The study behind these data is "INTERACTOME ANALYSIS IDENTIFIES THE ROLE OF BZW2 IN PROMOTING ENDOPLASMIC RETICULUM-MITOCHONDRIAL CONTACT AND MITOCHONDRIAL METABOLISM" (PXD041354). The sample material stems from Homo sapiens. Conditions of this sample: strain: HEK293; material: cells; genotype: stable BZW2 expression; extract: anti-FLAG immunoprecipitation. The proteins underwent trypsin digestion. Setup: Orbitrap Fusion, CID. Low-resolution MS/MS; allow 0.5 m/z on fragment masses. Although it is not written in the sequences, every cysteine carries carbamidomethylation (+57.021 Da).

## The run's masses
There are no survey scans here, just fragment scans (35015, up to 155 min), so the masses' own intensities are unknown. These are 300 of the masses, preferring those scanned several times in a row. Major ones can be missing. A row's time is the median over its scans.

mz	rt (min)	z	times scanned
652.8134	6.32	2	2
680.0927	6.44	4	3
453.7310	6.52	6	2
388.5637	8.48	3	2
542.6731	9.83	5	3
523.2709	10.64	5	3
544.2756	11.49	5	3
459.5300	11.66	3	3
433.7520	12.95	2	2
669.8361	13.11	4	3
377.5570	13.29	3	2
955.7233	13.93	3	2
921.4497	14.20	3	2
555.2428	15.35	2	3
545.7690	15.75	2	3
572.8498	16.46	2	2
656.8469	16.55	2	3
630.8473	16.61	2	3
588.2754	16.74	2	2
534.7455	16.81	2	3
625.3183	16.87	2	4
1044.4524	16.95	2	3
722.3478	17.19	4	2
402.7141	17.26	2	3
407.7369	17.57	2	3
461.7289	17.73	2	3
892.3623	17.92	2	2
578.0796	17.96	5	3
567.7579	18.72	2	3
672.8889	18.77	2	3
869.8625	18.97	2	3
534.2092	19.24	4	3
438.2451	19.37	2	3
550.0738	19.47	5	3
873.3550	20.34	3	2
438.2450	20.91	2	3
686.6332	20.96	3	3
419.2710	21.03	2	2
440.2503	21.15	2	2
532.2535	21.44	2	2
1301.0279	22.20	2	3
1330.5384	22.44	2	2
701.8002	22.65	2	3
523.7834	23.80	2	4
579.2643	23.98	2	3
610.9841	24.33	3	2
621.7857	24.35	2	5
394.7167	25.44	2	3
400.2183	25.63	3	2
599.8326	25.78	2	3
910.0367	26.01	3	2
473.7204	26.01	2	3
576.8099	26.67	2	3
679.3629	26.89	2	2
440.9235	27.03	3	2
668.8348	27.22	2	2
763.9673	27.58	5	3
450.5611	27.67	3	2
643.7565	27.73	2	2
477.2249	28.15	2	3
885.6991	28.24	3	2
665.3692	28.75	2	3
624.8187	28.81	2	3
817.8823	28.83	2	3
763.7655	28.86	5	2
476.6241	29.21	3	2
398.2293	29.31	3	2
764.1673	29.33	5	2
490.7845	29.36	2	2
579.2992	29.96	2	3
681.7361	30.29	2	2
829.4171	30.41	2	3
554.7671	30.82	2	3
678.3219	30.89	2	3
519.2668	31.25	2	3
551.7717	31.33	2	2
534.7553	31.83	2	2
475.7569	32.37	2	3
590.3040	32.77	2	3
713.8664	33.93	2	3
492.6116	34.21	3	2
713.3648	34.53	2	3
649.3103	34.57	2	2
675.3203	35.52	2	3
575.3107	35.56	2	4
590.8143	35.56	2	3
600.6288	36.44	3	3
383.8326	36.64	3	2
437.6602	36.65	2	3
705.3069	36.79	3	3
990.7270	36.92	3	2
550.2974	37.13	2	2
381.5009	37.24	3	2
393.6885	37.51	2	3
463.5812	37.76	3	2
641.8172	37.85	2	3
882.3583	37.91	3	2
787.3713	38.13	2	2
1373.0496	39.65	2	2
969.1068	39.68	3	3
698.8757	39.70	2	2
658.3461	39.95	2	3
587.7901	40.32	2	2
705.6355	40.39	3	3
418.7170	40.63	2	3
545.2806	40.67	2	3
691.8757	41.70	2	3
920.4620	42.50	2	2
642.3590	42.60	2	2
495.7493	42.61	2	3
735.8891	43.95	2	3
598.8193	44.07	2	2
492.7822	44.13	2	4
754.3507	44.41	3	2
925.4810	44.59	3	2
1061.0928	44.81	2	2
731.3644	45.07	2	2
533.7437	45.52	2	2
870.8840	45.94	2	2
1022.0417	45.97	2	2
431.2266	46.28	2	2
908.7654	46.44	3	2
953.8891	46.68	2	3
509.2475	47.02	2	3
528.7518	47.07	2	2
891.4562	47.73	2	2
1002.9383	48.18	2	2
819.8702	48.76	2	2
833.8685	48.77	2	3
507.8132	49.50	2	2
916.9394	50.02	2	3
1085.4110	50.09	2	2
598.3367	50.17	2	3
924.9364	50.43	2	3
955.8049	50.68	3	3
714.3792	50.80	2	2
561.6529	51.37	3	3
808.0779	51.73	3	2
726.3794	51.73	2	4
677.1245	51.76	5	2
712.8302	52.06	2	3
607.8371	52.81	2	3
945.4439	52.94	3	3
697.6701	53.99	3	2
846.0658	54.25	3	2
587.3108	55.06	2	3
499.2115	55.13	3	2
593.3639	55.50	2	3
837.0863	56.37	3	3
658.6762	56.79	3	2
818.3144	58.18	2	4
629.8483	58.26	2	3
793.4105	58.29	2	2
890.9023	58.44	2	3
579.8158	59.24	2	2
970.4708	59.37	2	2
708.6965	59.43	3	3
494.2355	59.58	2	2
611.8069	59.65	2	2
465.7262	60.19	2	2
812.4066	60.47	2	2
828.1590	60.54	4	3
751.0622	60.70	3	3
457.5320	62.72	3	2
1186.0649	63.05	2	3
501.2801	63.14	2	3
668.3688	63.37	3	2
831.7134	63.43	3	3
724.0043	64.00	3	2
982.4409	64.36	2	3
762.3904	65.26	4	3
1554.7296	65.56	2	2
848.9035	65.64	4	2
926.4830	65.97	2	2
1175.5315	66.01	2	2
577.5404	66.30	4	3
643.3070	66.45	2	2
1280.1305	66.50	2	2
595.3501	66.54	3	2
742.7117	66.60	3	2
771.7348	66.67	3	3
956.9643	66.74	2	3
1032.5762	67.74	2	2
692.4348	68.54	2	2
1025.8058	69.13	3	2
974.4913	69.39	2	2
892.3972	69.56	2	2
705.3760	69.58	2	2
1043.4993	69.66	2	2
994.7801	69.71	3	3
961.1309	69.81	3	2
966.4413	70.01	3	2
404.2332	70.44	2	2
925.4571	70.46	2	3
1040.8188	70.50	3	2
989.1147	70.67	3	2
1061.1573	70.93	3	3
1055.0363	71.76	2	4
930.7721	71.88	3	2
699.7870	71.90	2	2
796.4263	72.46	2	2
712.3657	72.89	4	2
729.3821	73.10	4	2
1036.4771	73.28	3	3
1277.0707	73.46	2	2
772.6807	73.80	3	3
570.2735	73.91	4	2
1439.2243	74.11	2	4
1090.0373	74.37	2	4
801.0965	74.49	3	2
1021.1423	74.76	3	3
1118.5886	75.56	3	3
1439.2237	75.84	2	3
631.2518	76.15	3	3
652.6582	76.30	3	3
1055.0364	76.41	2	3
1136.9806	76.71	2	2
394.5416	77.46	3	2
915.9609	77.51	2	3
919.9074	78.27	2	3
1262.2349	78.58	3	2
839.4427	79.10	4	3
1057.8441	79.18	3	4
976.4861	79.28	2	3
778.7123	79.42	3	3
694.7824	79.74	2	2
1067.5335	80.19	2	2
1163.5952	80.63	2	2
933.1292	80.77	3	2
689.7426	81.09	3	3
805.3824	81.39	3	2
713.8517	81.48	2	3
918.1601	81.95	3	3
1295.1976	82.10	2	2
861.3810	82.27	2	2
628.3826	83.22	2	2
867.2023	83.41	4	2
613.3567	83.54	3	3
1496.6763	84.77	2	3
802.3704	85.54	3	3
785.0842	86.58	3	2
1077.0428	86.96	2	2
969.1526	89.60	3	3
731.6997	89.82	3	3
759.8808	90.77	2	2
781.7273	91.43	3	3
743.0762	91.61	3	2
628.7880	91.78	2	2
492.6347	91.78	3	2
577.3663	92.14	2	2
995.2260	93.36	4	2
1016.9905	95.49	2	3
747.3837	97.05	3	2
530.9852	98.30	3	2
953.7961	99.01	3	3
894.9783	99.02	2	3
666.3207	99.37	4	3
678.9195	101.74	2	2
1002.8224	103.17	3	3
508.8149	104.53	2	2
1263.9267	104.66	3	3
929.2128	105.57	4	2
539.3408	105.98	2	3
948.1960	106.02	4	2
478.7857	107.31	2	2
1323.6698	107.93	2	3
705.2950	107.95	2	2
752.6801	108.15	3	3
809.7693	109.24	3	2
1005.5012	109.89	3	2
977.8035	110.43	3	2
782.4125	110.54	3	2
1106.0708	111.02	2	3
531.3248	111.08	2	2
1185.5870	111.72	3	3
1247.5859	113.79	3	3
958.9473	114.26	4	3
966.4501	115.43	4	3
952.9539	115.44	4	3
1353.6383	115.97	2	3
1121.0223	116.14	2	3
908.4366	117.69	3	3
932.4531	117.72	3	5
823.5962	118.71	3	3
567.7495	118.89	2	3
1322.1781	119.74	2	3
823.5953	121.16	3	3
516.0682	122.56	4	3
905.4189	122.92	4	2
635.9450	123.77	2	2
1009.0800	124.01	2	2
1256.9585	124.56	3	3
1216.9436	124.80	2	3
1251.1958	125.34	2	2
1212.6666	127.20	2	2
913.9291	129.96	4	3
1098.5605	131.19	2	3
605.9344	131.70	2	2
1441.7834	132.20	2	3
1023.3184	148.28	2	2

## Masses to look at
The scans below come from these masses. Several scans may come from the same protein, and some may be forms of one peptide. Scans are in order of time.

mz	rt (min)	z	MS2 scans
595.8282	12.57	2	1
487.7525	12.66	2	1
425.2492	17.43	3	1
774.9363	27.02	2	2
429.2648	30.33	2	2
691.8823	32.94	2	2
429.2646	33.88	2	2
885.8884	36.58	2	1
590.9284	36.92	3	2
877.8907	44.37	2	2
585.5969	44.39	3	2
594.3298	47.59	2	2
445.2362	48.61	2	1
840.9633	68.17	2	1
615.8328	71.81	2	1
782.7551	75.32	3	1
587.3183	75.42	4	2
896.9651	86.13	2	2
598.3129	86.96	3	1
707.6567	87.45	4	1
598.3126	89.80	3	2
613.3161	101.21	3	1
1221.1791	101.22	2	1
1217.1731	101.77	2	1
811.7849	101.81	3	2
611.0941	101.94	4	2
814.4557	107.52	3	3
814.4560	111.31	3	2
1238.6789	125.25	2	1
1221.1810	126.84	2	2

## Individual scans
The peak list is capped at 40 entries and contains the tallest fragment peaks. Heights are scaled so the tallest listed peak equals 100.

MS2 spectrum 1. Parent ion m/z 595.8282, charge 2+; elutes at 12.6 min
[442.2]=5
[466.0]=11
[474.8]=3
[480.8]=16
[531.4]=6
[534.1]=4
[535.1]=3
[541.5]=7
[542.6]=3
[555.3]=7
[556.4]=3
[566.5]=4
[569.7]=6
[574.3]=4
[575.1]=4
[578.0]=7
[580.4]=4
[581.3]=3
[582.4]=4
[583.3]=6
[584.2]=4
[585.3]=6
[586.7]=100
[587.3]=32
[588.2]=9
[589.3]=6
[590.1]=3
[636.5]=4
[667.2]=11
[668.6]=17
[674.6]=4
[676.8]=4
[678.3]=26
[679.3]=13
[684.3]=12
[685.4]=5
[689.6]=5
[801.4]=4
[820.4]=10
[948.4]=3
Interpreted peaks:
- 442.2: y3
- 555.3: y4
- 556.4: y4 iso1
- 586.7: prec-H2O^2
- 667.2: y5-NH3
- 684.3: y5
- 685.4: y5 iso1
- 820.4: y6
- 948.4: y7
Best hit: ELQK(+8)ELQER(+10)
ID confidence: very strong
Source protein: eIF5-mimic protein 1 (BZW2, Q9Y6E2)

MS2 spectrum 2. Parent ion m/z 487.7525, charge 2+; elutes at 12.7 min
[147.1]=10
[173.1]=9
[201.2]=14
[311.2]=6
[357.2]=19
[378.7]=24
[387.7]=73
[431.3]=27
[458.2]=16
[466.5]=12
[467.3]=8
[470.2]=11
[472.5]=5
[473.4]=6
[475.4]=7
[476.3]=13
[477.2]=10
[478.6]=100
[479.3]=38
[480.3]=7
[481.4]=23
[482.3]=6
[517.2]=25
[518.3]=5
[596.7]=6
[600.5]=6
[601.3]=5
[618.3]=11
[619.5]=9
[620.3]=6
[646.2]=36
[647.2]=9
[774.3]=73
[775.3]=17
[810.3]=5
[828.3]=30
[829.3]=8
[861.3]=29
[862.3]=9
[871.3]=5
Interpreted peaks:
- 147.1: y1
- 173.1: a2
- 201.2: b2
- 311.2: b3-H2O
- 357.2: y3
- 378.7: y6-H2O^2
- 387.7: y6^2
- 431.3: y7^2
- 458.2: b4
- 478.6: prec-H2O^2
- 517.2: y4
- 518.3: y4 iso1
- 618.3: b5
- 646.2: y5
- 647.2: y5 iso1
- 774.3: y6
- 775.3: y6 iso1
- 810.3: b7-H2O
- 828.3: b7
- 829.3: b7 iso1
- 861.3: y7
- 862.3: y7 iso1
Best hit: LSQECPIK
ID confidence: very strong
Source protein: eIF5-mimic protein 1 (BZW2, Q9Y6E2)

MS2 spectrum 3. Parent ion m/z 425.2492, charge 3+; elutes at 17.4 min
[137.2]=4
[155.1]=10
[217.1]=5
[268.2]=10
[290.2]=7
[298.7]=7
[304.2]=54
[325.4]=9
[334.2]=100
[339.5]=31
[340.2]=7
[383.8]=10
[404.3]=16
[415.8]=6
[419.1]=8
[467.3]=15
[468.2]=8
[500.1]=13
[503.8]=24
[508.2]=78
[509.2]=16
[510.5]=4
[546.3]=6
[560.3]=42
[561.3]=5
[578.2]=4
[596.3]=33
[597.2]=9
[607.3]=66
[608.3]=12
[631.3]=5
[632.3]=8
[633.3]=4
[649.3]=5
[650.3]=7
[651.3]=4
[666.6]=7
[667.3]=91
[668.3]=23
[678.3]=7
Interpreted peaks:
- 137.2: y1-H2O
- 155.1: y1
- 268.2: y2
- 298.7: y5^2
- 304.2: b5^2
- 325.4: y6-H2O^2
- 334.2: y6^2
- 339.5: b6^2
- 383.8: y7^2
- 404.3: b7^2
- 467.3: y4
- 503.8: b9^2
- 508.2: b4
- 509.2: b4 iso1
- 560.3: b10^2
- 596.3: y5
- 597.2: y5 iso1
- 607.3: b5
- 608.3: b5 iso1
- 667.3: y6
- 668.3: y6 iso1
- 678.3: b6
Best hit: K(+8)EELVAEQALK(+8)
ID confidence: strong
Also possible: K(+8)EELVAEQAIK(+8) [very weak]
The sequence fits with Ile and with Leu.
Source protein: eIF5-mimic protein 1 (BZW2, Q9Y6E2) (or a close relative)

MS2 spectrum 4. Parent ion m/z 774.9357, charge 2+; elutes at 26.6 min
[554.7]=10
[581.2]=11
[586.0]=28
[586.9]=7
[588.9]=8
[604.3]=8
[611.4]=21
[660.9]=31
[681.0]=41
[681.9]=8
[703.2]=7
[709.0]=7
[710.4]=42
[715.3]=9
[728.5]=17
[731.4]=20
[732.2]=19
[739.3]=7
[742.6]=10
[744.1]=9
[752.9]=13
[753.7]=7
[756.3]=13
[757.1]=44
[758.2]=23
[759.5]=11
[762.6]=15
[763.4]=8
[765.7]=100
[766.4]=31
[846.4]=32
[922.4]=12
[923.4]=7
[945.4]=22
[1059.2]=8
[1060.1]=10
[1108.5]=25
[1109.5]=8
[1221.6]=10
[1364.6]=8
Interpreted peaks:
- 554.7: y8^2
- 581.2: y4
- 604.3: b5
- 611.4: y9^2
- 660.9: y10^2
- 703.2: b6
- 710.4: y5 or y11^2
- 765.7: prec-H2O^2
- 846.4: y6
- 945.4: y7
- 1108.5: y8
- 1109.5: y8 iso1
- 1221.6: y9
- 1364.6: b11
Best hit: EVVLYVK(+8)EEMK(+8)R(+10)
ID confidence: very strong
Source protein: eIF5-mimic protein 1 (BZW2, Q9Y6E2)

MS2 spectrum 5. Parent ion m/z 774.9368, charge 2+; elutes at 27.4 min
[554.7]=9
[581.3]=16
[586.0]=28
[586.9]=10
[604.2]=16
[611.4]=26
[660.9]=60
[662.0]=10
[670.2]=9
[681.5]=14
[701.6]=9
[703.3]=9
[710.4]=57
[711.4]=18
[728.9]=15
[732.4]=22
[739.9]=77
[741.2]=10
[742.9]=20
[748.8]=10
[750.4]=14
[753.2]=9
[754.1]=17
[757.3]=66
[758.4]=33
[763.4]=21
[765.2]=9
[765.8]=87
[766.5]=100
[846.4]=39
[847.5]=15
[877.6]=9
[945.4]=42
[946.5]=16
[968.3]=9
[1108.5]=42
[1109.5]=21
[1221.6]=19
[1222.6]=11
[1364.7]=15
The same precursor as scan 4. The peaks in common include that scan's y4, y6, y7, y8, y8^2, y9, y9^2 and y10^2.
Interpreted peaks:
- 554.7: y8^2
- 581.3: y4
- 604.2: b5
- 611.4: y9^2
- 660.9: y10^2
- 703.3: b6
- 710.4: y5
- 711.4: y5 iso1
- 765.8: prec-H2O^2
- 846.4: y6
- 847.5: y6 iso1
- 945.4: y7
- 946.5: y7 iso1
- 1108.5: y8
- 1109.5: y8 iso1
- 1221.6: y9
- 1222.6: y9 iso1
- 1364.7: b11
Best hit: EVVLYVK(+8)EEMK(+8)R(+10)
ID confidence: very strong
Source protein: eIF5-mimic protein 1 (BZW2, Q9Y6E2)

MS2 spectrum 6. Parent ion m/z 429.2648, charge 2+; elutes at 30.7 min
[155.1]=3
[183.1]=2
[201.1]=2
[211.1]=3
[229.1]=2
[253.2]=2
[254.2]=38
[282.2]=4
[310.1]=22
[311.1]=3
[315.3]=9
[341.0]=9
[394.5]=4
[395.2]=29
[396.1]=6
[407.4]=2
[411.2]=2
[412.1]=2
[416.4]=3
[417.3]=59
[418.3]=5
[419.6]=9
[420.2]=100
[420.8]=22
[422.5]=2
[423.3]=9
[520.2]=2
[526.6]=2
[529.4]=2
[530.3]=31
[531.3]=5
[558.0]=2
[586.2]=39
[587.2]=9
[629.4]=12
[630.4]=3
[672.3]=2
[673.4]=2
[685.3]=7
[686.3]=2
Against scan 4, the neutral mass is about 691.34 Da lighter. Shifted by that mass, divided by the ion's charge: that scan's y6 to 155.1 (y1 here), y7 to 254.2 (y2 here), y8 to 417.3 (y3 here), y9 to 530.3 (y4 here), y10^2 to 315.3 (y5^2 here).
Interpreted peaks:
- 155.1: y1
- 201.1: a2
- 211.1: b2-H2O
- 229.1: b2
- 254.2: y2
- 310.1: b3-H2O
- 315.3: y5^2
- 417.3: y3
- 418.3: y3 iso1
- 420.2: prec-H2O^2
- 423.3: b4-H2O
- 530.3: y4
- 531.3: y4 iso1
- 586.2: b5-H2O
- 587.2: b5-H2O iso1
- 629.4: y5
- 630.4: y5 iso1
- 685.3: b6-H2O
- 686.3: b6-H2O iso1
Best hit: EVVLYVK(+8)
ID confidence: very strong
Source protein: eIF5-mimic protein 1 (BZW2, Q9Y6E2)

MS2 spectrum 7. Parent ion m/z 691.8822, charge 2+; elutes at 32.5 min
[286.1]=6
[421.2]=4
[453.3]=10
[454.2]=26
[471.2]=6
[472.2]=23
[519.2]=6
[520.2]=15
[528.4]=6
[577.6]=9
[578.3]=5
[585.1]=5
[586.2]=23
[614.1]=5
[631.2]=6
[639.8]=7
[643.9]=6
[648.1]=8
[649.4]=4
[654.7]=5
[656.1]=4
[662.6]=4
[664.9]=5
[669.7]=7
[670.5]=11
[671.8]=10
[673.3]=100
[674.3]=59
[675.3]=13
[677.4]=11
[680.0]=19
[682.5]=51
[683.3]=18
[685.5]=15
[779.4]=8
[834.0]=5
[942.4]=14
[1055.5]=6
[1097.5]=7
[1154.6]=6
Against scan 6, this peptide measures about 525.23 Da heavier. Moved by the same mass, divided by the ion's charge: that scan's y2 to 779.4 (y6 here), y3 to 942.4 (y7 here), y4 to 1055.5 (y8 here), y5 to 1154.6 (y9 here), y5^2 to 577.6 (y9^2 here).
Interpreted peaks:
- 286.1: y2
- 472.2: y7^2
- 519.2: y8-H2O^2
- 528.4: y8^2
- 577.6: y9^2
- 586.2: b5-H2O
- 682.5: prec-H2O^2
- 779.4: y6
- 942.4: y7
- 1055.5: y8
- 1097.5: b9
- 1154.6: y9
Best hit: EVVLYVK(+8)EEMK(+8)
ID confidence: very strong
Source protein: eIF5-mimic protein 1 (BZW2, Q9Y6E2)

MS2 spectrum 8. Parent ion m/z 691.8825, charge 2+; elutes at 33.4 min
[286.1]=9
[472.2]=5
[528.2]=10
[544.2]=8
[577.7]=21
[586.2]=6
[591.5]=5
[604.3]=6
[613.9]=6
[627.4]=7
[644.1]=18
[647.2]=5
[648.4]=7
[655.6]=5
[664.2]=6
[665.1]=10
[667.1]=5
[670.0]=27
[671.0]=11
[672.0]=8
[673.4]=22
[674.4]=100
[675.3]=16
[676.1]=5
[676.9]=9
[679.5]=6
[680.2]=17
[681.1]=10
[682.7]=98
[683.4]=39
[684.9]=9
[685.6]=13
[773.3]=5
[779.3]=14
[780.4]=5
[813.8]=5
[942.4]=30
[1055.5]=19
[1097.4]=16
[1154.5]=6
Same precursor as scan 7. The peaks in common include scan 7's y2, y6, y7, y7^2, y8, y8^2, y9 and y9^2.
Interpreted peaks:
- 286.1: y2
- 472.2: y7^2
- 528.2: y8^2
- 544.2: y4
- 577.7: y9^2
- 586.2: b5-H2O
- 604.3: b5
- 627.4: y10^2
- 680.2: y5
- 682.7: prec-H2O^2
- 779.3: y6
- 780.4: y6 iso1
- 942.4: y7
- 1055.5: y8
- 1097.4: b9
- 1154.5: y9
Best hit: EVVLYVK(+8)EEMK(+8)
ID confidence: very strong
Source protein: eIF5-mimic protein 1 (BZW2, Q9Y6E2)

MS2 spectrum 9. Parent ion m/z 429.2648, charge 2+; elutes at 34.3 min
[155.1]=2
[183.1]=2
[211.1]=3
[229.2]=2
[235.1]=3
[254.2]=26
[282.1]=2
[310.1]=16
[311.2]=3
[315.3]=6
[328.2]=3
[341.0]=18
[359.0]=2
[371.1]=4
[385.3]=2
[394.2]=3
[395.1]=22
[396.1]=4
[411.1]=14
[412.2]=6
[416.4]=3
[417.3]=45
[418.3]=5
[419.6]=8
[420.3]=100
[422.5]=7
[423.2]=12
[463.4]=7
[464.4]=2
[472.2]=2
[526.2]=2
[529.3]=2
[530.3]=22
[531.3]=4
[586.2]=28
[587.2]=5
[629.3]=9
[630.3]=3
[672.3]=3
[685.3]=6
The same precursor as scan 6, but 4 min later. Shared peaks include scan 6's b2, y1, y2, y3, y4, y5 and y5^2.
Interpreted peaks:
- 155.1: y1
- 211.1: b2-H2O
- 229.2: b2
- 254.2: y2
- 310.1: b3-H2O
- 315.3: y5^2
- 328.2: b3
- 417.3: y3
- 418.3: y3 iso1
- 420.3: prec-H2O^2
- 423.2: b4-H2O
- 530.3: y4
- 531.3: y4 iso1
- 629.3: y5
- 630.3: y5 iso1
- 685.3: b6-H2O
Best hit: EVVLYVK(+8)
ID confidence: very strong
Source protein: eIF5-mimic protein 1 (BZW2, Q9Y6E2)

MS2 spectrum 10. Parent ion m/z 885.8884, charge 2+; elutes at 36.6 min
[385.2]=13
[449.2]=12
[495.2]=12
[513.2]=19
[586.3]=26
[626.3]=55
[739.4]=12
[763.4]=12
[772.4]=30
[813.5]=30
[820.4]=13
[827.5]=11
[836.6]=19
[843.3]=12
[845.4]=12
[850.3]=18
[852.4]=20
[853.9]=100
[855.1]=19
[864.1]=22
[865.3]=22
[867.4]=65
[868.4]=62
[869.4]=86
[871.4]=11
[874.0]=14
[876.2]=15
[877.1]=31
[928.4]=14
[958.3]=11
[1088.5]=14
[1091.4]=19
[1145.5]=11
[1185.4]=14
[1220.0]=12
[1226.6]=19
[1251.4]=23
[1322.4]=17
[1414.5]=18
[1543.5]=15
Interpreted peaks:
- 449.2: y3
- 586.3: y4
- 626.3: y9^2
- 763.4: y11-H2O^2
- 772.4: y11^2
- 813.5: y6
- 836.6: y12^2
- 843.3: b6
- 877.1: prec-H2O^2
- 928.4: y7
- 958.3: b7
- 1091.4: y8
- 1185.4: b9
- 1251.4: y9
- 1322.4: b10
- 1414.5: y10
- 1543.5: y11
Best hit: VQEYCYDNIHFM(ox)K(+8)
ID confidence: very strong
Source protein: eIF5-mimic protein 1 (BZW2, Q9Y6E2)

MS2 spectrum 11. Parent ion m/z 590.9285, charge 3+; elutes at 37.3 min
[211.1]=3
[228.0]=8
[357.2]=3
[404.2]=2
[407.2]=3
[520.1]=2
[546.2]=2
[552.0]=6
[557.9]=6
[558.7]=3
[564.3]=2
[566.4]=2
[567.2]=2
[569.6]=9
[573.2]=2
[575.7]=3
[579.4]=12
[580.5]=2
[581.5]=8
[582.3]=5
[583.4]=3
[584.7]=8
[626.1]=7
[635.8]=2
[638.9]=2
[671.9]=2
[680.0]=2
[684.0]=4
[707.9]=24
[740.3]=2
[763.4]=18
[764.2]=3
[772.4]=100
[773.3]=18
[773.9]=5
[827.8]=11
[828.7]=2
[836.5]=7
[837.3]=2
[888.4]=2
Interpreted peaks:
- 211.1: b2-NH3
- 228.0: b2
- 357.2: b3
- 407.2: y6^2
- 707.9: y10^2
- 763.4: y11-H2O^2
- 772.4: y11^2
- 827.8: y12-NH3^2 or y12-H2O^2
- 836.5: y12^2
Best hit: VQEYCYDNIHFM(ox)K(+8)
ID confidence: very strong
Source protein: eIF5-mimic protein 1 (BZW2, Q9Y6E2)

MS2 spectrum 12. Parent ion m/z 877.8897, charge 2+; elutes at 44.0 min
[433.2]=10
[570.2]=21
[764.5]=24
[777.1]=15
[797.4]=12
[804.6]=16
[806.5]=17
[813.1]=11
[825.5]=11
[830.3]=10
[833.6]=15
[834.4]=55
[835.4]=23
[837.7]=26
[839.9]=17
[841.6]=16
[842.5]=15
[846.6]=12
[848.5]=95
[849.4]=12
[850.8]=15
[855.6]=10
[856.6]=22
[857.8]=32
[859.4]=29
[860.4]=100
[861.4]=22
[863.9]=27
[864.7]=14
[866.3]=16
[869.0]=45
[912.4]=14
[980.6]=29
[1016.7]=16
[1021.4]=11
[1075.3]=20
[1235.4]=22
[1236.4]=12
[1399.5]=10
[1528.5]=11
Compared with scan 10, the neutral mass is about 16.00 Da lighter. Shifted by that mass: scan 10's y3 to 433.2, y4 to 570.2, y6 to 797.4, y7 to 912.4, y8 to 1075.3.
Interpreted peaks:
- 433.2: y3
- 570.2: y4
- 764.5: y11^2
- 797.4: y6
- 869.0: prec-H2O^2
- 912.4: y7
- 1075.3: y8
- 1235.4: y9
- 1236.4: y9 iso1
Best hit: VQEYCYDNIHFMK(+8)
ID confidence: strong
Source protein: eIF5-mimic protein 1 (BZW2, Q9Y6E2)

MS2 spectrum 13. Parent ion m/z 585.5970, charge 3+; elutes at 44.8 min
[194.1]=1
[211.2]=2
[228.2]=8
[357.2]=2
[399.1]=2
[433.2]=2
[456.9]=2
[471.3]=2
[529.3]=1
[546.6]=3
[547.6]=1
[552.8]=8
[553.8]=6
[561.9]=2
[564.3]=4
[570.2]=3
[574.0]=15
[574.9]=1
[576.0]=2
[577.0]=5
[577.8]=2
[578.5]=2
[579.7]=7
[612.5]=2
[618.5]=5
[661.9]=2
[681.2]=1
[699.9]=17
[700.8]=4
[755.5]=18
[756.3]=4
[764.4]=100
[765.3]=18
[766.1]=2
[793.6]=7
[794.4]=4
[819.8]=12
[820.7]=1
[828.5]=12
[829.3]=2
Against scan 10, this peptide measures about 15.99 Da lighter. Shifted by that mass, divided by the ion's charge: scan 10's y4 to 570.2, y9^2 to 618.5, y11^2 to 764.4, y12^2 to 828.5.
Interpreted peaks:
- 228.2: b2
- 357.2: b3
- 552.8: y12^3
- 570.2: y4
- 579.7: prec-H2O^3
- 618.5: y9^2
- 699.9: y10^2
- 755.5: y11-H2O^2
- 764.4: y11^2
- 819.8: y12-NH3^2 or y12-H2O^2
- 828.5: y12^2
Best hit: VQEYCYDNIHFMK(+8)
ID confidence: very strong
Source protein: eIF5-mimic protein 1 (BZW2, Q9Y6E2)

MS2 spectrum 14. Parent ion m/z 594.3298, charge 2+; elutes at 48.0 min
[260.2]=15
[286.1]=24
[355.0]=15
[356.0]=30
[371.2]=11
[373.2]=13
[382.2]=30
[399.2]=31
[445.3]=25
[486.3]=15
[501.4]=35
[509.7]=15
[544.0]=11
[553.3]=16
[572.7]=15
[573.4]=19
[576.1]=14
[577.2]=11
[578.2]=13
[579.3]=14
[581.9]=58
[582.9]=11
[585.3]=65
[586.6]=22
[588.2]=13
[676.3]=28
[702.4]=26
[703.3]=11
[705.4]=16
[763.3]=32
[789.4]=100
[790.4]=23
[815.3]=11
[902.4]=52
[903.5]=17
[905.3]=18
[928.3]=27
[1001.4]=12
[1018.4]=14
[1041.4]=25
Interpreted peaks:
- 260.2: y2
- 286.1: b3
- 371.2: a4
- 373.2: y3
- 399.2: b4
- 486.3: b5
- 501.4: y9^2
- 573.4: y5
- 585.3: prec-H2O^2
- 702.4: y6
- 703.3: y6 iso1
- 789.4: y7
- 790.4: y7 iso1
- 815.3: b8
- 902.4: y8
- 903.5: y8 iso1
- 928.3: b9
- 1001.4: y9
- 1041.4: b10
Best hit: ADVLSEEAILK
ID confidence: very strong
Source protein: eIF5-mimic protein 1 (BZW2, Q9Y6E2)

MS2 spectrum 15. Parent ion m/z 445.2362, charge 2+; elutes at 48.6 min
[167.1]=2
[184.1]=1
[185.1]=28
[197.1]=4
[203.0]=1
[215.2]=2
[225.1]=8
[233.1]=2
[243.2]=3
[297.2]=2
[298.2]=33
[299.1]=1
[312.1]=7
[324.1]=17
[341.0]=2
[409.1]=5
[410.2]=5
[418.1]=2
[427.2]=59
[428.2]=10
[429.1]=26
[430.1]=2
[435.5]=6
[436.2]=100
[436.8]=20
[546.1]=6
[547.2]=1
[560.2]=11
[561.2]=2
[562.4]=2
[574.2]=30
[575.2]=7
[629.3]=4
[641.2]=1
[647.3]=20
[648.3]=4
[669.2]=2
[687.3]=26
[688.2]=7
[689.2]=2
Interpreted peaks:
- 167.1: y1-H2O
- 185.1: y1
- 215.2: a2
- 225.1: b2-H2O
- 243.2: b2
- 298.2: y2
- 312.1: b3-H2O
- 324.1: y5^2
- 427.2: y3-H2O or b4-H2O
- 436.2: prec-H2O^2
- 560.2: y4
- 561.2: y4 iso1
- 574.2: b5-H2O
- 629.3: y5-H2O
- 647.3: y5
- 648.3: y5 iso1
- 687.3: b6-H2O
- 688.2: b6-H2O iso1
Best hit: ELSDFLR(+10)
ID confidence: very strong
Source protein: eIF5-mimic protein 1 (BZW2, Q9Y6E2) (or a close relative)

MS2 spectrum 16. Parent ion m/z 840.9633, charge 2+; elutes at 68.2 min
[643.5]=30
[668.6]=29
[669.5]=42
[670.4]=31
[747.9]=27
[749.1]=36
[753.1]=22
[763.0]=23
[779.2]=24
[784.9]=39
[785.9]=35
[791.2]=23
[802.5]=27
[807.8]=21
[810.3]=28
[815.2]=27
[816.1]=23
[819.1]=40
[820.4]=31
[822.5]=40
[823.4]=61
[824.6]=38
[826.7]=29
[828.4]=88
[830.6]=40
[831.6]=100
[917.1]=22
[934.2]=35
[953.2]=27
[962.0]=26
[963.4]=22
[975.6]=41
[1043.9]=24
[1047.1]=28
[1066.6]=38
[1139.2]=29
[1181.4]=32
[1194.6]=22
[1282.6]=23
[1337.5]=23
Interpreted peaks: none
Best hit: not identified

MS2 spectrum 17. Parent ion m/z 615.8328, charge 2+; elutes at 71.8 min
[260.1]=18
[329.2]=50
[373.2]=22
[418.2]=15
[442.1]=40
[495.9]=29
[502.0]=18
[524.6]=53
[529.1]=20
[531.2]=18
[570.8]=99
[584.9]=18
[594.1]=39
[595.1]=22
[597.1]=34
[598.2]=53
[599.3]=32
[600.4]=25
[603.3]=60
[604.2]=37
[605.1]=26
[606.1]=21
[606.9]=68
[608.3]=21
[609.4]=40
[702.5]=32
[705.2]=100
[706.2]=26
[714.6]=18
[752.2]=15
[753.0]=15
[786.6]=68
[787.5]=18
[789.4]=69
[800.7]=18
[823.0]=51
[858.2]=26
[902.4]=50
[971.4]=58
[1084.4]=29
Against scan 14, this peptide measures about 43.01 Da heavier. Shared peaks include that scan's y2, y3, y6, y7 and y8. Shifted by that mass: scan 14's b3 to 329.2, b4 to 442.1, b5 to 529.1, b8 to 858.2, b9 to 971.4.
Interpreted peaks:
- 260.1: y2
- 329.2: b3
- 373.2: y3
- 442.1: b4
- 529.1: b5
- 606.9: prec-H2O^2
- 702.5: y6
- 789.4: y7
- 858.2: b8
- 902.4: y8
- 971.4: b9
- 1084.4: b10
Best hit: (carb)-ADVLSEEAILK
ID confidence: strong
Source protein: eIF5-mimic protein 1 (BZW2, Q9Y6E2)

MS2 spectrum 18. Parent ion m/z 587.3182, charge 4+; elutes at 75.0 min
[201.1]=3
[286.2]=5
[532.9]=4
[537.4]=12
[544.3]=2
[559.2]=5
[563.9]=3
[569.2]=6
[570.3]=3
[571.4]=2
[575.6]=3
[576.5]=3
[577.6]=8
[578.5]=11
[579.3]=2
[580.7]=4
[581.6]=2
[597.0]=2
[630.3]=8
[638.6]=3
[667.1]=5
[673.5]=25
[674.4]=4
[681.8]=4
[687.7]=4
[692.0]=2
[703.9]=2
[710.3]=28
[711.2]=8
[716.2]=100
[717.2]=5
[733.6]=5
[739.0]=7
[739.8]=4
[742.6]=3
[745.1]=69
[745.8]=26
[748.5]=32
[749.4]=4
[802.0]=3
Interpreted peaks:
- 201.1: b2
- 286.2: y2
- 544.3: y4
- 630.3: y15^3
- 673.5: y16^3
- 692.0: y11^2
- 710.3: y17-H2O^3
- 716.2: y17^3
- 745.1: y18^3
Best hit: LSQECPIK(+8)EVVLYVK(+8)EEMK(+8)
ID confidence: moderate
Source protein: eIF5-mimic protein 1 (BZW2, Q9Y6E2), if the peptide is right

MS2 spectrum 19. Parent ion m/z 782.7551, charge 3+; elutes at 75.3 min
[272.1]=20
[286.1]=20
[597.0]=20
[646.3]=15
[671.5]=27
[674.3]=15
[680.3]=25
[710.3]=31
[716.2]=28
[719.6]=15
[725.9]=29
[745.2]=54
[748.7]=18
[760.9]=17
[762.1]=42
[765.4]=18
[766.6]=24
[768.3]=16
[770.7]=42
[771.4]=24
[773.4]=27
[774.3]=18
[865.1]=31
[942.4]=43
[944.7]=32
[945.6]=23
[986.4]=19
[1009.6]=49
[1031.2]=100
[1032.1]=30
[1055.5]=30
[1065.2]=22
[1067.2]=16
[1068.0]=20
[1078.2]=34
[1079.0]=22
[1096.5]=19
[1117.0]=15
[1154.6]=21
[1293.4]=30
Against scan 8, this peptide measures about 963.49 Da heavier. Recurring here: that scan's y2, y5, y7, y8 and y9. Moved by the same mass, divided by the ion's charge: scan 8's y8^2 to 1009.6 (y16^2 here).
Interpreted peaks:
- 286.1: y2
- 597.0: b10^2
- 646.3: b11^2
- 680.3: y5
- 716.2: y17^3
- 745.2: y18^3
- 865.1: y14^2
- 942.4: y7
- 944.7: y15^2
- 1009.6: y16^2
- 1031.2: b17^2
- 1055.5: y8
- 1096.5: b18^2
- 1117.0: y18^2
- 1154.6: y9
Best hit: LSQECPIK(+8)EVVLYVK(+8)EEMK(+8)
ID confidence: very strong
Source protein: eIF5-mimic protein 1 (BZW2, Q9Y6E2)

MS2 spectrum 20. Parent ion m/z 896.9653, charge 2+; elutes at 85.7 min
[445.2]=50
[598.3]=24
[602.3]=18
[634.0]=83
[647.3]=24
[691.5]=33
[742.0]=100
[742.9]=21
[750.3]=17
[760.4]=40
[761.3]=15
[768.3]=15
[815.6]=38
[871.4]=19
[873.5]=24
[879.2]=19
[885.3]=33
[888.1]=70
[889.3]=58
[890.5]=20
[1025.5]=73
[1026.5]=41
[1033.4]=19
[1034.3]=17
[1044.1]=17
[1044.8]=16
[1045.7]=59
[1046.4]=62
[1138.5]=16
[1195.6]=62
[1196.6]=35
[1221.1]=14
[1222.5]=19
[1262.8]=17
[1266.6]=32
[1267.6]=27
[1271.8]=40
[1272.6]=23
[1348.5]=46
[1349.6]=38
Interpreted peaks:
- 445.2: y3
- 598.3: b5 or y10^2
- 634.0: y11^2
- 647.3: y5
- 691.5: y12^2
- 742.0: y13^2
- 750.3: b7-H2O
- 760.4: y6
- 761.3: y6 iso1
- 768.3: b7
- 815.6: y14^2
- 871.4: y7-H2O
- 888.1: prec-H2O^2
- 889.3: y7
- 890.5: y7 iso1
- 1025.5: y8
- 1026.5: y8 iso1
- 1033.4: b9
- 1138.5: y9
- 1195.6: y10
- 1196.6: y10 iso1
- 1266.6: y11
- 1267.6: y11 iso1
- 1348.5: b12
- 1349.6: b12 iso1
Best hit: YFTDAGLK(+8)ELSDFLR(+10)
ID confidence: very strong
Source protein: eIF5-mimic protein 1 (BZW2, Q9Y6E2)

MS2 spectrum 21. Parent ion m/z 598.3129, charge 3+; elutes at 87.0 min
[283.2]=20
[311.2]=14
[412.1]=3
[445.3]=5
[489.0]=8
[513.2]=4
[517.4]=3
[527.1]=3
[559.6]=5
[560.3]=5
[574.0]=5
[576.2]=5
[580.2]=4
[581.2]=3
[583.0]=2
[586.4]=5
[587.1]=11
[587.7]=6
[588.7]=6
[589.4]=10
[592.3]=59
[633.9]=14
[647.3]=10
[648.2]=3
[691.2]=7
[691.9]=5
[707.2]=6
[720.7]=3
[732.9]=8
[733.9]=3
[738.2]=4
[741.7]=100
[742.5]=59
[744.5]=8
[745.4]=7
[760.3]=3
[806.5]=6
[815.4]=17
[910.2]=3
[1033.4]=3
The same neutral mass as scan 20, in a different charge state. Recurring here: scan 20's b9, y5, y6, y11^2, y13^2 and y14^2.
Interpreted peaks:
- 283.2: a2
- 311.2: b2
- 412.1: b3
- 489.0: y13-H2O^3
- 513.2: y8^2
- 517.4: b9^2
- 527.1: b4
- 560.3: y4
- 574.0: b10^2
- 580.2: b5-H2O
- 589.4: y10-H2O^2
- 592.3: prec-H2O^3
- 633.9: y11^2
- 647.3: y5
- 648.2: y5 iso1
- 732.9: y13-H2O^2
- 741.7: y13^2
- 760.3: y6
- 815.4: y14^2
- 1033.4: b9
Best hit: YFTDAGLK(+8)ELSDFLR(+10)
ID confidence: very strong
Source protein: eIF5-mimic protein 1 (BZW2, Q9Y6E2)

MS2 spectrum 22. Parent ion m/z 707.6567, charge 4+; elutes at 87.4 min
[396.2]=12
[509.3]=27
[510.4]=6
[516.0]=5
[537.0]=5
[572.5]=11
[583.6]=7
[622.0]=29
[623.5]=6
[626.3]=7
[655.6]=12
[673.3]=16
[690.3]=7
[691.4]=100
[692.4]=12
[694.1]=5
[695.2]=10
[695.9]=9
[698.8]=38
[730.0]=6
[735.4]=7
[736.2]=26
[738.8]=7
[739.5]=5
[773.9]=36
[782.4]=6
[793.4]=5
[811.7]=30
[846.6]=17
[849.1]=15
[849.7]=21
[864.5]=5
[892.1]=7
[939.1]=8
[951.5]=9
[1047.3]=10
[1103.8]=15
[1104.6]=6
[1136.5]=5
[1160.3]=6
Interpreted peaks:
- 396.2: y3
- 509.3: y4
- 510.4: y4 iso1
- 572.5: b10^2
- 622.0: b11^2
- 655.6: b18^3
- 695.2: b12^2
- 698.8: b19^3
- 735.4: y6
- 736.2: b20^3
- 738.8: b13^2
- 782.4: b14^2
- 793.4: y14^2
- 811.7: b22^3
- 849.1: b23^3
- 864.5: y7
- 939.1: b17^2
- 951.5: y8
- 1047.3: b19^2
- 1103.8: b20^2
- 1136.5: y10
- 1160.3: b21^2
Best hit: HLK(+8)QYAPLLAVFSSQGQSELILLQK(+8)
ID confidence: very strong
Source protein: eIF5-mimic protein 1 (BZW2, Q9Y6E2)

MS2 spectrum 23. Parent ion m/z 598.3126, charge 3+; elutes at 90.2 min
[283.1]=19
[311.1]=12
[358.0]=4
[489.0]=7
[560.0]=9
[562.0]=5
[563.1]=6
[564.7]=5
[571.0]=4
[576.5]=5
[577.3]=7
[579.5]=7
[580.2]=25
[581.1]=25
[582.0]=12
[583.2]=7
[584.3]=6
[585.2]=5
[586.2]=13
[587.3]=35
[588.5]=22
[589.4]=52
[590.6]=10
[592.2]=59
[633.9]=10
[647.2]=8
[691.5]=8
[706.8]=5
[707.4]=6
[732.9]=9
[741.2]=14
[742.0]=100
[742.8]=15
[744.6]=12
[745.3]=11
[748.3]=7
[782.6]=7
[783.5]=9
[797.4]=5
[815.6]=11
The same neutral mass as scan 20, in a different charge state, but 4 min later. The peaks in common include that scan's y5, y11^2, y12^2, y13^2 and y14^2.
Interpreted peaks:
- 283.1: a2
- 311.1: b2
- 564.7: b10-H2O^2
- 580.2: b5-H2O
- 589.4: y10-H2O^2
- 592.2: prec-H2O^3
- 633.9: y11^2
- 647.2: y5
- 691.5: y12^2
- 732.9: y13-H2O^2
- 742.0: y13^2
- 748.3: b13^2
- 815.6: y14^2
Best hit: YFTDAGLK(+8)ELSDFLR(+10)
ID confidence: very strong
Source protein: eIF5-mimic protein 1 (BZW2, Q9Y6E2)

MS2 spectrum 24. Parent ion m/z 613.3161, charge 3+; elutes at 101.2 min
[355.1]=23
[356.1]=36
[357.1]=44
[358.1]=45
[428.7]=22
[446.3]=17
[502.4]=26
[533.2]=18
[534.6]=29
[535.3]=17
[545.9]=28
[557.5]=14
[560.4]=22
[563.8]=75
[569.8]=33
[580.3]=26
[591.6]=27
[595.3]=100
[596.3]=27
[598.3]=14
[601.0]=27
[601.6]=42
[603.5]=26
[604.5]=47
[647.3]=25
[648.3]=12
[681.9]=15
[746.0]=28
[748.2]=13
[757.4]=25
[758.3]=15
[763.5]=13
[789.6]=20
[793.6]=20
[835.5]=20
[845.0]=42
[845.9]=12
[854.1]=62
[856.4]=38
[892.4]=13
Interpreted peaks:
- 428.7: b8^2
- 502.4: b9^2
- 533.2: y5
- 545.9: b10^2
- 580.3: b11-H2O^2
- 681.9: b13^2
- 746.0: b14^2
- 748.2: y7
- 757.4: b7
- 758.3: b7 iso1
- 789.6: b15^2
- 835.5: y8
- 845.0: b16-H2O^2
- 854.1: b16^2
- 856.4: b8
Best hit: QYAPLLAVFSSQGQSEL
ID confidence: strong
Source protein: eIF5-mimic protein 1 (BZW2, Q9Y6E2)

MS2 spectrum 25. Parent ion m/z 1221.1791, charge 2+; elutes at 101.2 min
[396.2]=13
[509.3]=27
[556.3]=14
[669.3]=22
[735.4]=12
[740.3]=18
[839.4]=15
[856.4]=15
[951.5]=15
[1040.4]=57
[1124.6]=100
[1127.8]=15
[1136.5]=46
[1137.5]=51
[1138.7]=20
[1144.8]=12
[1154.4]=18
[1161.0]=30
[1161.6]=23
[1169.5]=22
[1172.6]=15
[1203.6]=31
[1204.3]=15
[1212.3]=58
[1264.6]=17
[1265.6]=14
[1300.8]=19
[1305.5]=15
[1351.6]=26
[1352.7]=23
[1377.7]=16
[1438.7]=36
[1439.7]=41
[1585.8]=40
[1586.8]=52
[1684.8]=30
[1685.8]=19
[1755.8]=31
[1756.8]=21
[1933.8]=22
Compared with scan 22, the neutral mass is about 386.25 Da lighter. Shared peaks include scan 22's y3, y4, y6, y8 and y10.
Interpreted peaks:
- 396.2: y3
- 509.3: y4
- 556.3: b5-NH3
- 669.3: b6-NH3
- 735.4: y6
- 740.3: b7-NH3
- 839.4: b8-NH3
- 856.4: b8
- 951.5: y8
- 1040.4: y19^2
- 1136.5: y10
- 1212.3: prec-H2O^2
- 1264.6: y11
- 1265.6: y11 iso1
- 1305.5: b12
- 1351.6: y12
- 1352.7: y12 iso1
- 1438.7: y13
- 1439.7: y13 iso1
- 1585.8: y14
- 1684.8: y15
- 1685.8: y15 iso1
- 1755.8: y16
- 1756.8: y16 iso1
Best hit: QYAPLLAVFSSQGQSELILLQK(+8)
ID confidence: very strong
Source protein: eIF5-mimic protein 1 (BZW2, Q9Y6E2)

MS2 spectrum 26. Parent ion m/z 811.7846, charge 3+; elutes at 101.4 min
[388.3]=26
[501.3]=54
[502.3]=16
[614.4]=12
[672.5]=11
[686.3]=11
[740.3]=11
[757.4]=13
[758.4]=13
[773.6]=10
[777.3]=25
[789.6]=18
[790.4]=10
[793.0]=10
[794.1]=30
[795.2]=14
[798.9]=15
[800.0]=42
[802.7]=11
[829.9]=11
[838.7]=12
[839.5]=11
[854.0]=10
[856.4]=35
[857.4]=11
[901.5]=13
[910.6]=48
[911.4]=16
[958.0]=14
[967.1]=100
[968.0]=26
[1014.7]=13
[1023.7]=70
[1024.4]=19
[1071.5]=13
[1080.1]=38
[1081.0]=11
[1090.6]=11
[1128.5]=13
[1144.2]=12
Against scan 25, this peptide measures about 8.01 Da lighter. Shifted by that mass: that scan's y3 to 388.3, y4 to 501.3, y10 to 1128.5.
Interpreted peaks:
- 388.3: y3
- 501.3: y4
- 502.3: y4 iso1
- 614.4: y5
- 672.5: y12^2
- 686.3: b6
- 740.3: b7-NH3
- 757.4: b7
- 789.6: y14^2 or b15^2
- 829.9: y15-H2O^2
- 854.0: b16^2
- 856.4: b8 or y7
- 901.5: b17-H2O^2
- 910.6: b17^2
- 958.0: b18-H2O^2
- 967.1: b18^2
- 1014.7: b19-H2O^2
- 1023.7: b19^2
- 1071.5: y9
- 1080.1: b20^2
- 1090.6: b10
- 1128.5: y10
- 1144.2: b21^2 or y21-H2O^2
Best hit: QYAPLLAVFSSQGQSELILLQK
ID confidence: strong
Source protein: eIF5-mimic protein 1 (BZW2, Q9Y6E2)

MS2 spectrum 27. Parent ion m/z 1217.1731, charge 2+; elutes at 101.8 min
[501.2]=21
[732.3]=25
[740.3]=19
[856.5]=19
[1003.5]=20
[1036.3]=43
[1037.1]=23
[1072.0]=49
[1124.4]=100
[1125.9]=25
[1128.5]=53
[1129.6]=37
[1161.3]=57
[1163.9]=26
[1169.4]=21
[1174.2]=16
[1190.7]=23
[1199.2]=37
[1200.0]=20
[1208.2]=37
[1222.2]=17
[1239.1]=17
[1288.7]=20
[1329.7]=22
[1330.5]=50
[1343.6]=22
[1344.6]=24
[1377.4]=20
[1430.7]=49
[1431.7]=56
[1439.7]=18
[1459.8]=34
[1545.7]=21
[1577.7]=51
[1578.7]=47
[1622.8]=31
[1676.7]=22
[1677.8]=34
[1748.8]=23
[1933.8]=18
Against scan 25, this peptide measures about 8.01 Da lighter. Moved by the same mass: that scan's y4 to 501.2, y10 to 1128.5, y12 to 1343.6, y13 to 1430.7, y15 to 1676.7.
Interpreted peaks:
- 501.2: y4
- 740.3: b7-NH3
- 856.5: y7 or b8
- 1003.5: b9
- 1036.3: y19^2
- 1072.0: y20^2
- 1128.5: y10
- 1129.6: y10 iso1
- 1208.2: prec-H2O^2
- 1343.6: y12
- 1344.6: b13-H2O
- 1430.7: y13
- 1577.7: y14 or b15
- 1676.7: y15
Best hit: QYAPLLAVFSSQGQSELILLQK
ID confidence: strong
Source protein: eIF5-mimic protein 1 (BZW2, Q9Y6E2)

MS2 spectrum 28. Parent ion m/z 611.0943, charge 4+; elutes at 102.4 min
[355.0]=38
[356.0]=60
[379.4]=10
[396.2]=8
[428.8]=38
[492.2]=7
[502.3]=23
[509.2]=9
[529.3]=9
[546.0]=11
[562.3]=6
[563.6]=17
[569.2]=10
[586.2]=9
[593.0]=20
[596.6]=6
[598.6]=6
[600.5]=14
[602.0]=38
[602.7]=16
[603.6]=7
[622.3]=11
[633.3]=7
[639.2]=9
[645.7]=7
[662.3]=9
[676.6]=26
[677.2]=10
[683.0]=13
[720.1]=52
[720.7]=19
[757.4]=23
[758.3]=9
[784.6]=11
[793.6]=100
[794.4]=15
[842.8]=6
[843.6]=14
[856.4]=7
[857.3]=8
The same neutral mass as scan 25, in a different charge state. The peaks in common include scan 25's b8, y3 and y4.
Interpreted peaks:
- 396.2: y3
- 428.8: b8^2
- 492.2: y4-NH3
- 509.2: y4
- 622.3: y5
- 633.3: y11^2
- 676.6: y12^2
- 720.1: y13^2
- 757.4: b7
- 758.3: b7 iso1
- 793.6: y14^2
- 842.8: y15^2
- 856.4: b8
Best hit: QYAPLLAVFSSQGQSELILLQK(+8)
ID confidence: strong
Source protein: eIF5-mimic protein 1 (BZW2, Q9Y6E2)

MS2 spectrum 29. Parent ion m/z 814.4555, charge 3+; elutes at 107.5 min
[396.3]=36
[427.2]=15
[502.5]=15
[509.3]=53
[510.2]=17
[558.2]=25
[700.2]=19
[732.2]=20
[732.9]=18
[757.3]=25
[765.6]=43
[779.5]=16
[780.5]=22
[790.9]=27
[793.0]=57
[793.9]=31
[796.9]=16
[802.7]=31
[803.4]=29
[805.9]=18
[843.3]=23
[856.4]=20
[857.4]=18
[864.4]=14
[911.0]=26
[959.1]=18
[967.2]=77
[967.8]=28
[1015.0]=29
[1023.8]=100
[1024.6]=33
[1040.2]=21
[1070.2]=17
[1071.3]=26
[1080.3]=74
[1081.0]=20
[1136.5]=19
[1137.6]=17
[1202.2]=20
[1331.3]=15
The same neutral mass as scan 25, in a different charge state, but 6 min later. Shared peaks include that scan's b8, y3, y4, y10 and y19^2.
Interpreted peaks:
- 396.3: y3
- 509.3: y4
- 510.2: y4 iso1
- 757.3: b7
- 780.5: b15-H2O^2
- 793.0: y14^2
- 843.3: y15^2
- 856.4: b8
- 864.4: y7
- 967.2: b18^2
- 1023.8: b19^2
- 1040.2: y19^2
- 1071.3: b20-H2O^2
- 1080.3: b20^2
- 1136.5: y10
- 1137.6: y10 iso1
Best hit: QYAPLLAVFSSQGQSELILLQK(+8)
ID confidence: strong
Source protein: eIF5-mimic protein 1 (BZW2, Q9Y6E2)

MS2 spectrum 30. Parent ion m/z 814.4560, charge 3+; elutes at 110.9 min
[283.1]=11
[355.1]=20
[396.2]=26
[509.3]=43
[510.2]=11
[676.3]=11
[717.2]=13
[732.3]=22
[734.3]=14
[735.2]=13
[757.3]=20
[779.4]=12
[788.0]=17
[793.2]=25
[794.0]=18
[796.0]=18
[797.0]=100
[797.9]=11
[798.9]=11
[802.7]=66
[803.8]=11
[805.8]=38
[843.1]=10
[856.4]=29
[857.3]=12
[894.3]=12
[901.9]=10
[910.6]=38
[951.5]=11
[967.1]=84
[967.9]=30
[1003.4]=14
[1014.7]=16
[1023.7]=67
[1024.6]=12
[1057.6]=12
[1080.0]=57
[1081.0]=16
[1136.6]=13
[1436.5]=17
The same precursor as scan 29, but 3 min later. Recurring here: that scan's b18^2, b19^2, b20^2, y3, y4, y10, y14^2 and y15^2.
Interpreted peaks:
- 283.1: y2
- 396.2: y3
- 509.3: y4
- 510.2: y4 iso1
- 676.3: y12^2
- 757.3: b7
- 793.2: y14^2
- 843.1: y15^2
- 856.4: b8
- 857.3: b8 iso1
- 901.9: b17-H2O^2 or b17-NH3^2
- 910.6: b17^2
- 951.5: y8
- 967.1: b18^2
- 1003.4: b9
- 1014.7: b19-H2O^2
- 1023.7: b19^2
- 1080.0: b20^2
- 1136.6: y10
Best hit: QYAPLLAVFSSQGQSELILLQK(+8)
ID confidence: very strong
Source protein: eIF5-mimic protein 1 (BZW2, Q9Y6E2)

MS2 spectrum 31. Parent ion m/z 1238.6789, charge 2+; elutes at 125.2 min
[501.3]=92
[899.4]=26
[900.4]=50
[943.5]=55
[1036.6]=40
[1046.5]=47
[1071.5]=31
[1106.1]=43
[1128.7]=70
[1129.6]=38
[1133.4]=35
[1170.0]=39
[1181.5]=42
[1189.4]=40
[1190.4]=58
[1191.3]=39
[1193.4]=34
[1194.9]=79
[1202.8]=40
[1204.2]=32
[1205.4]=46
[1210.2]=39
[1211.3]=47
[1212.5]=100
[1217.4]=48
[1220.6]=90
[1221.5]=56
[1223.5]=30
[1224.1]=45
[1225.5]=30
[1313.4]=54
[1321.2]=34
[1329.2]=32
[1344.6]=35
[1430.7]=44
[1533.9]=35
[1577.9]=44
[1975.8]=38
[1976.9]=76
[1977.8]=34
Interpreted peaks:
- 501.3: y4
- 899.4: b8
- 943.5: y8
- 1046.5: b9
- 1071.5: y9
- 1128.7: y10
- 1129.6: y10 iso1
- 1133.4: b10
- 1220.6: b11
- 1221.5: b11 iso1
- 1430.7: y13
- 1533.9: b14
- 1577.9: y14
Best hit: (carb)-QYAPLLAVFSSQGQSELILLQK
ID confidence: weak
Source protein: eIF5-mimic protein 1 (BZW2, Q9Y6E2), if the peptide is right

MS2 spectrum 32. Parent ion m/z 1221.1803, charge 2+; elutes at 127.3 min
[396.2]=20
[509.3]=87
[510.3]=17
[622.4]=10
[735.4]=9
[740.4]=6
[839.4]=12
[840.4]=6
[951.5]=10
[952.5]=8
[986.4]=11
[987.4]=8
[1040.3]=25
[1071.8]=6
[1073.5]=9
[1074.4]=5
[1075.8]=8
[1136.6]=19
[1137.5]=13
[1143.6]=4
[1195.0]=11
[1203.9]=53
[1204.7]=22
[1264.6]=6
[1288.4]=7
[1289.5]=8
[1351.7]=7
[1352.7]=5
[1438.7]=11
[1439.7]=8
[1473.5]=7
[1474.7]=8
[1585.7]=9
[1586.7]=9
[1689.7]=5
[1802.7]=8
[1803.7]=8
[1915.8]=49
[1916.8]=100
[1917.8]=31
Same neutral mass as scan 30, at another charge, but 16 min later. Shared peaks include that scan's y3, y4, y8 and y10.
Interpreted peaks:
- 396.2: y3
- 509.3: y4
- 510.3: y4 iso1
- 622.4: y5
- 735.4: y6
- 740.4: b7-NH3
- 839.4: b8-NH3
- 840.4: b8-NH3 iso1
- 951.5: y8
- 986.4: b9-NH3
- 987.4: b9-NH3 iso1
- 1040.3: y19^2
- 1073.5: b10-NH3
- 1074.4: b10-NH3 iso1
- 1075.8: y20^2
- 1136.6: y10
- 1137.5: y10 iso1
- 1264.6: y11
- 1351.7: y12
- 1352.7: y12 iso1
- 1438.7: y13
- 1439.7: y13 iso1
- 1585.7: y14
- 1586.7: y14 iso1
- 1689.7: b16-NH3
- 1802.7: b17-NH3
- 1803.7: b17-NH3 iso1
- 1915.8: b18-NH3
Best hit: QYAPLLAVFSSQGQSELILLQK(+8)
ID confidence: very strong
Source protein: eIF5-mimic protein 1 (BZW2, Q9Y6E2)

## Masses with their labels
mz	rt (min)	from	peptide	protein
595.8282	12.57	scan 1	ELQK(+8)ELQER(+10)	BZW2
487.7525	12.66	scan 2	LSQECPIK	BZW2
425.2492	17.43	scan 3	K(+8)EELVAEQALK(+8)	BZW2 (or a close relative)
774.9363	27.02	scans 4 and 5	EVVLYVK(+8)EEMK(+8)R(+10)	BZW2
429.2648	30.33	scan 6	EVVLYVK(+8)	BZW2
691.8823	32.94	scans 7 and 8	EVVLYVK(+8)EEMK(+8)	BZW2
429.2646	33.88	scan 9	EVVLYVK(+8)	BZW2
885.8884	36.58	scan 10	VQEYCYDNIHFM(ox)K(+8)	BZW2
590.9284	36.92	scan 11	VQEYCYDNIHFM(ox)K(+8)	BZW2
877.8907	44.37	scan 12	VQEYCYDNIHFMK(+8)	BZW2
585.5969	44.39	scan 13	VQEYCYDNIHFMK(+8)	BZW2
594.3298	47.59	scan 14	ADVLSEEAILK	BZW2
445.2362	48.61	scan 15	ELSDFLR(+10)	BZW2 (or a close relative)
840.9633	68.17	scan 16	unlabelled	-
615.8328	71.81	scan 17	(carb)-ADVLSEEAILK	BZW2
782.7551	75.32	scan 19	LSQECPIK(+8)EVVLYVK(+8)EEMK(+8)	BZW2
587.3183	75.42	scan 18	LSQECPIK(+8)EVVLYVK(+8)EEMK(+8) (uncertain)	BZW2, if the peptide is right
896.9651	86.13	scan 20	YFTDAGLK(+8)ELSDFLR(+10)	BZW2
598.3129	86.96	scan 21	YFTDAGLK(+8)ELSDFLR(+10)	BZW2
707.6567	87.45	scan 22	HLK(+8)QYAPLLAVFSSQGQSELILLQK(+8)	BZW2
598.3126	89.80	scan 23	YFTDAGLK(+8)ELSDFLR(+10)	BZW2
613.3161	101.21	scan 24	QYAPLLAVFSSQGQSEL	BZW2
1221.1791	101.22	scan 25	QYAPLLAVFSSQGQSELILLQK(+8)	BZW2
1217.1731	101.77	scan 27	QYAPLLAVFSSQGQSELILLQK	BZW2
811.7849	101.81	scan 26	QYAPLLAVFSSQGQSELILLQK	BZW2
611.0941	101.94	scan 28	QYAPLLAVFSSQGQSELILLQK(+8)	BZW2
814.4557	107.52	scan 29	QYAPLLAVFSSQGQSELILLQK(+8)	BZW2
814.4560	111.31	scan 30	QYAPLLAVFSSQGQSELILLQK(+8)	BZW2
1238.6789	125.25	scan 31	(carb)-QYAPLLAVFSSQGQSELILLQK (only a guess)	BZW2, if the peptide is right
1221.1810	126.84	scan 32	QYAPLLAVFSSQGQSELILLQK(+8)	BZW2

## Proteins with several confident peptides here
- Scans 1, 2, 3, 4, 5, 6, 7, 8, 9, 10, 11, 12, 13, 14, 15, 17, 19, 20, 21, 22, 23, 24, 25, 26, 27, 28, 29, 30 and 32: 14 peptides of eIF5-mimic protein 1 (BZW2, Q9Y6E2). These scans cover residues 233-247, 257-285, 310-358 and 370-380 of its 419 residues. 2 of the peptides could also come from a close relative. Scans 18 and 31 may belong here too.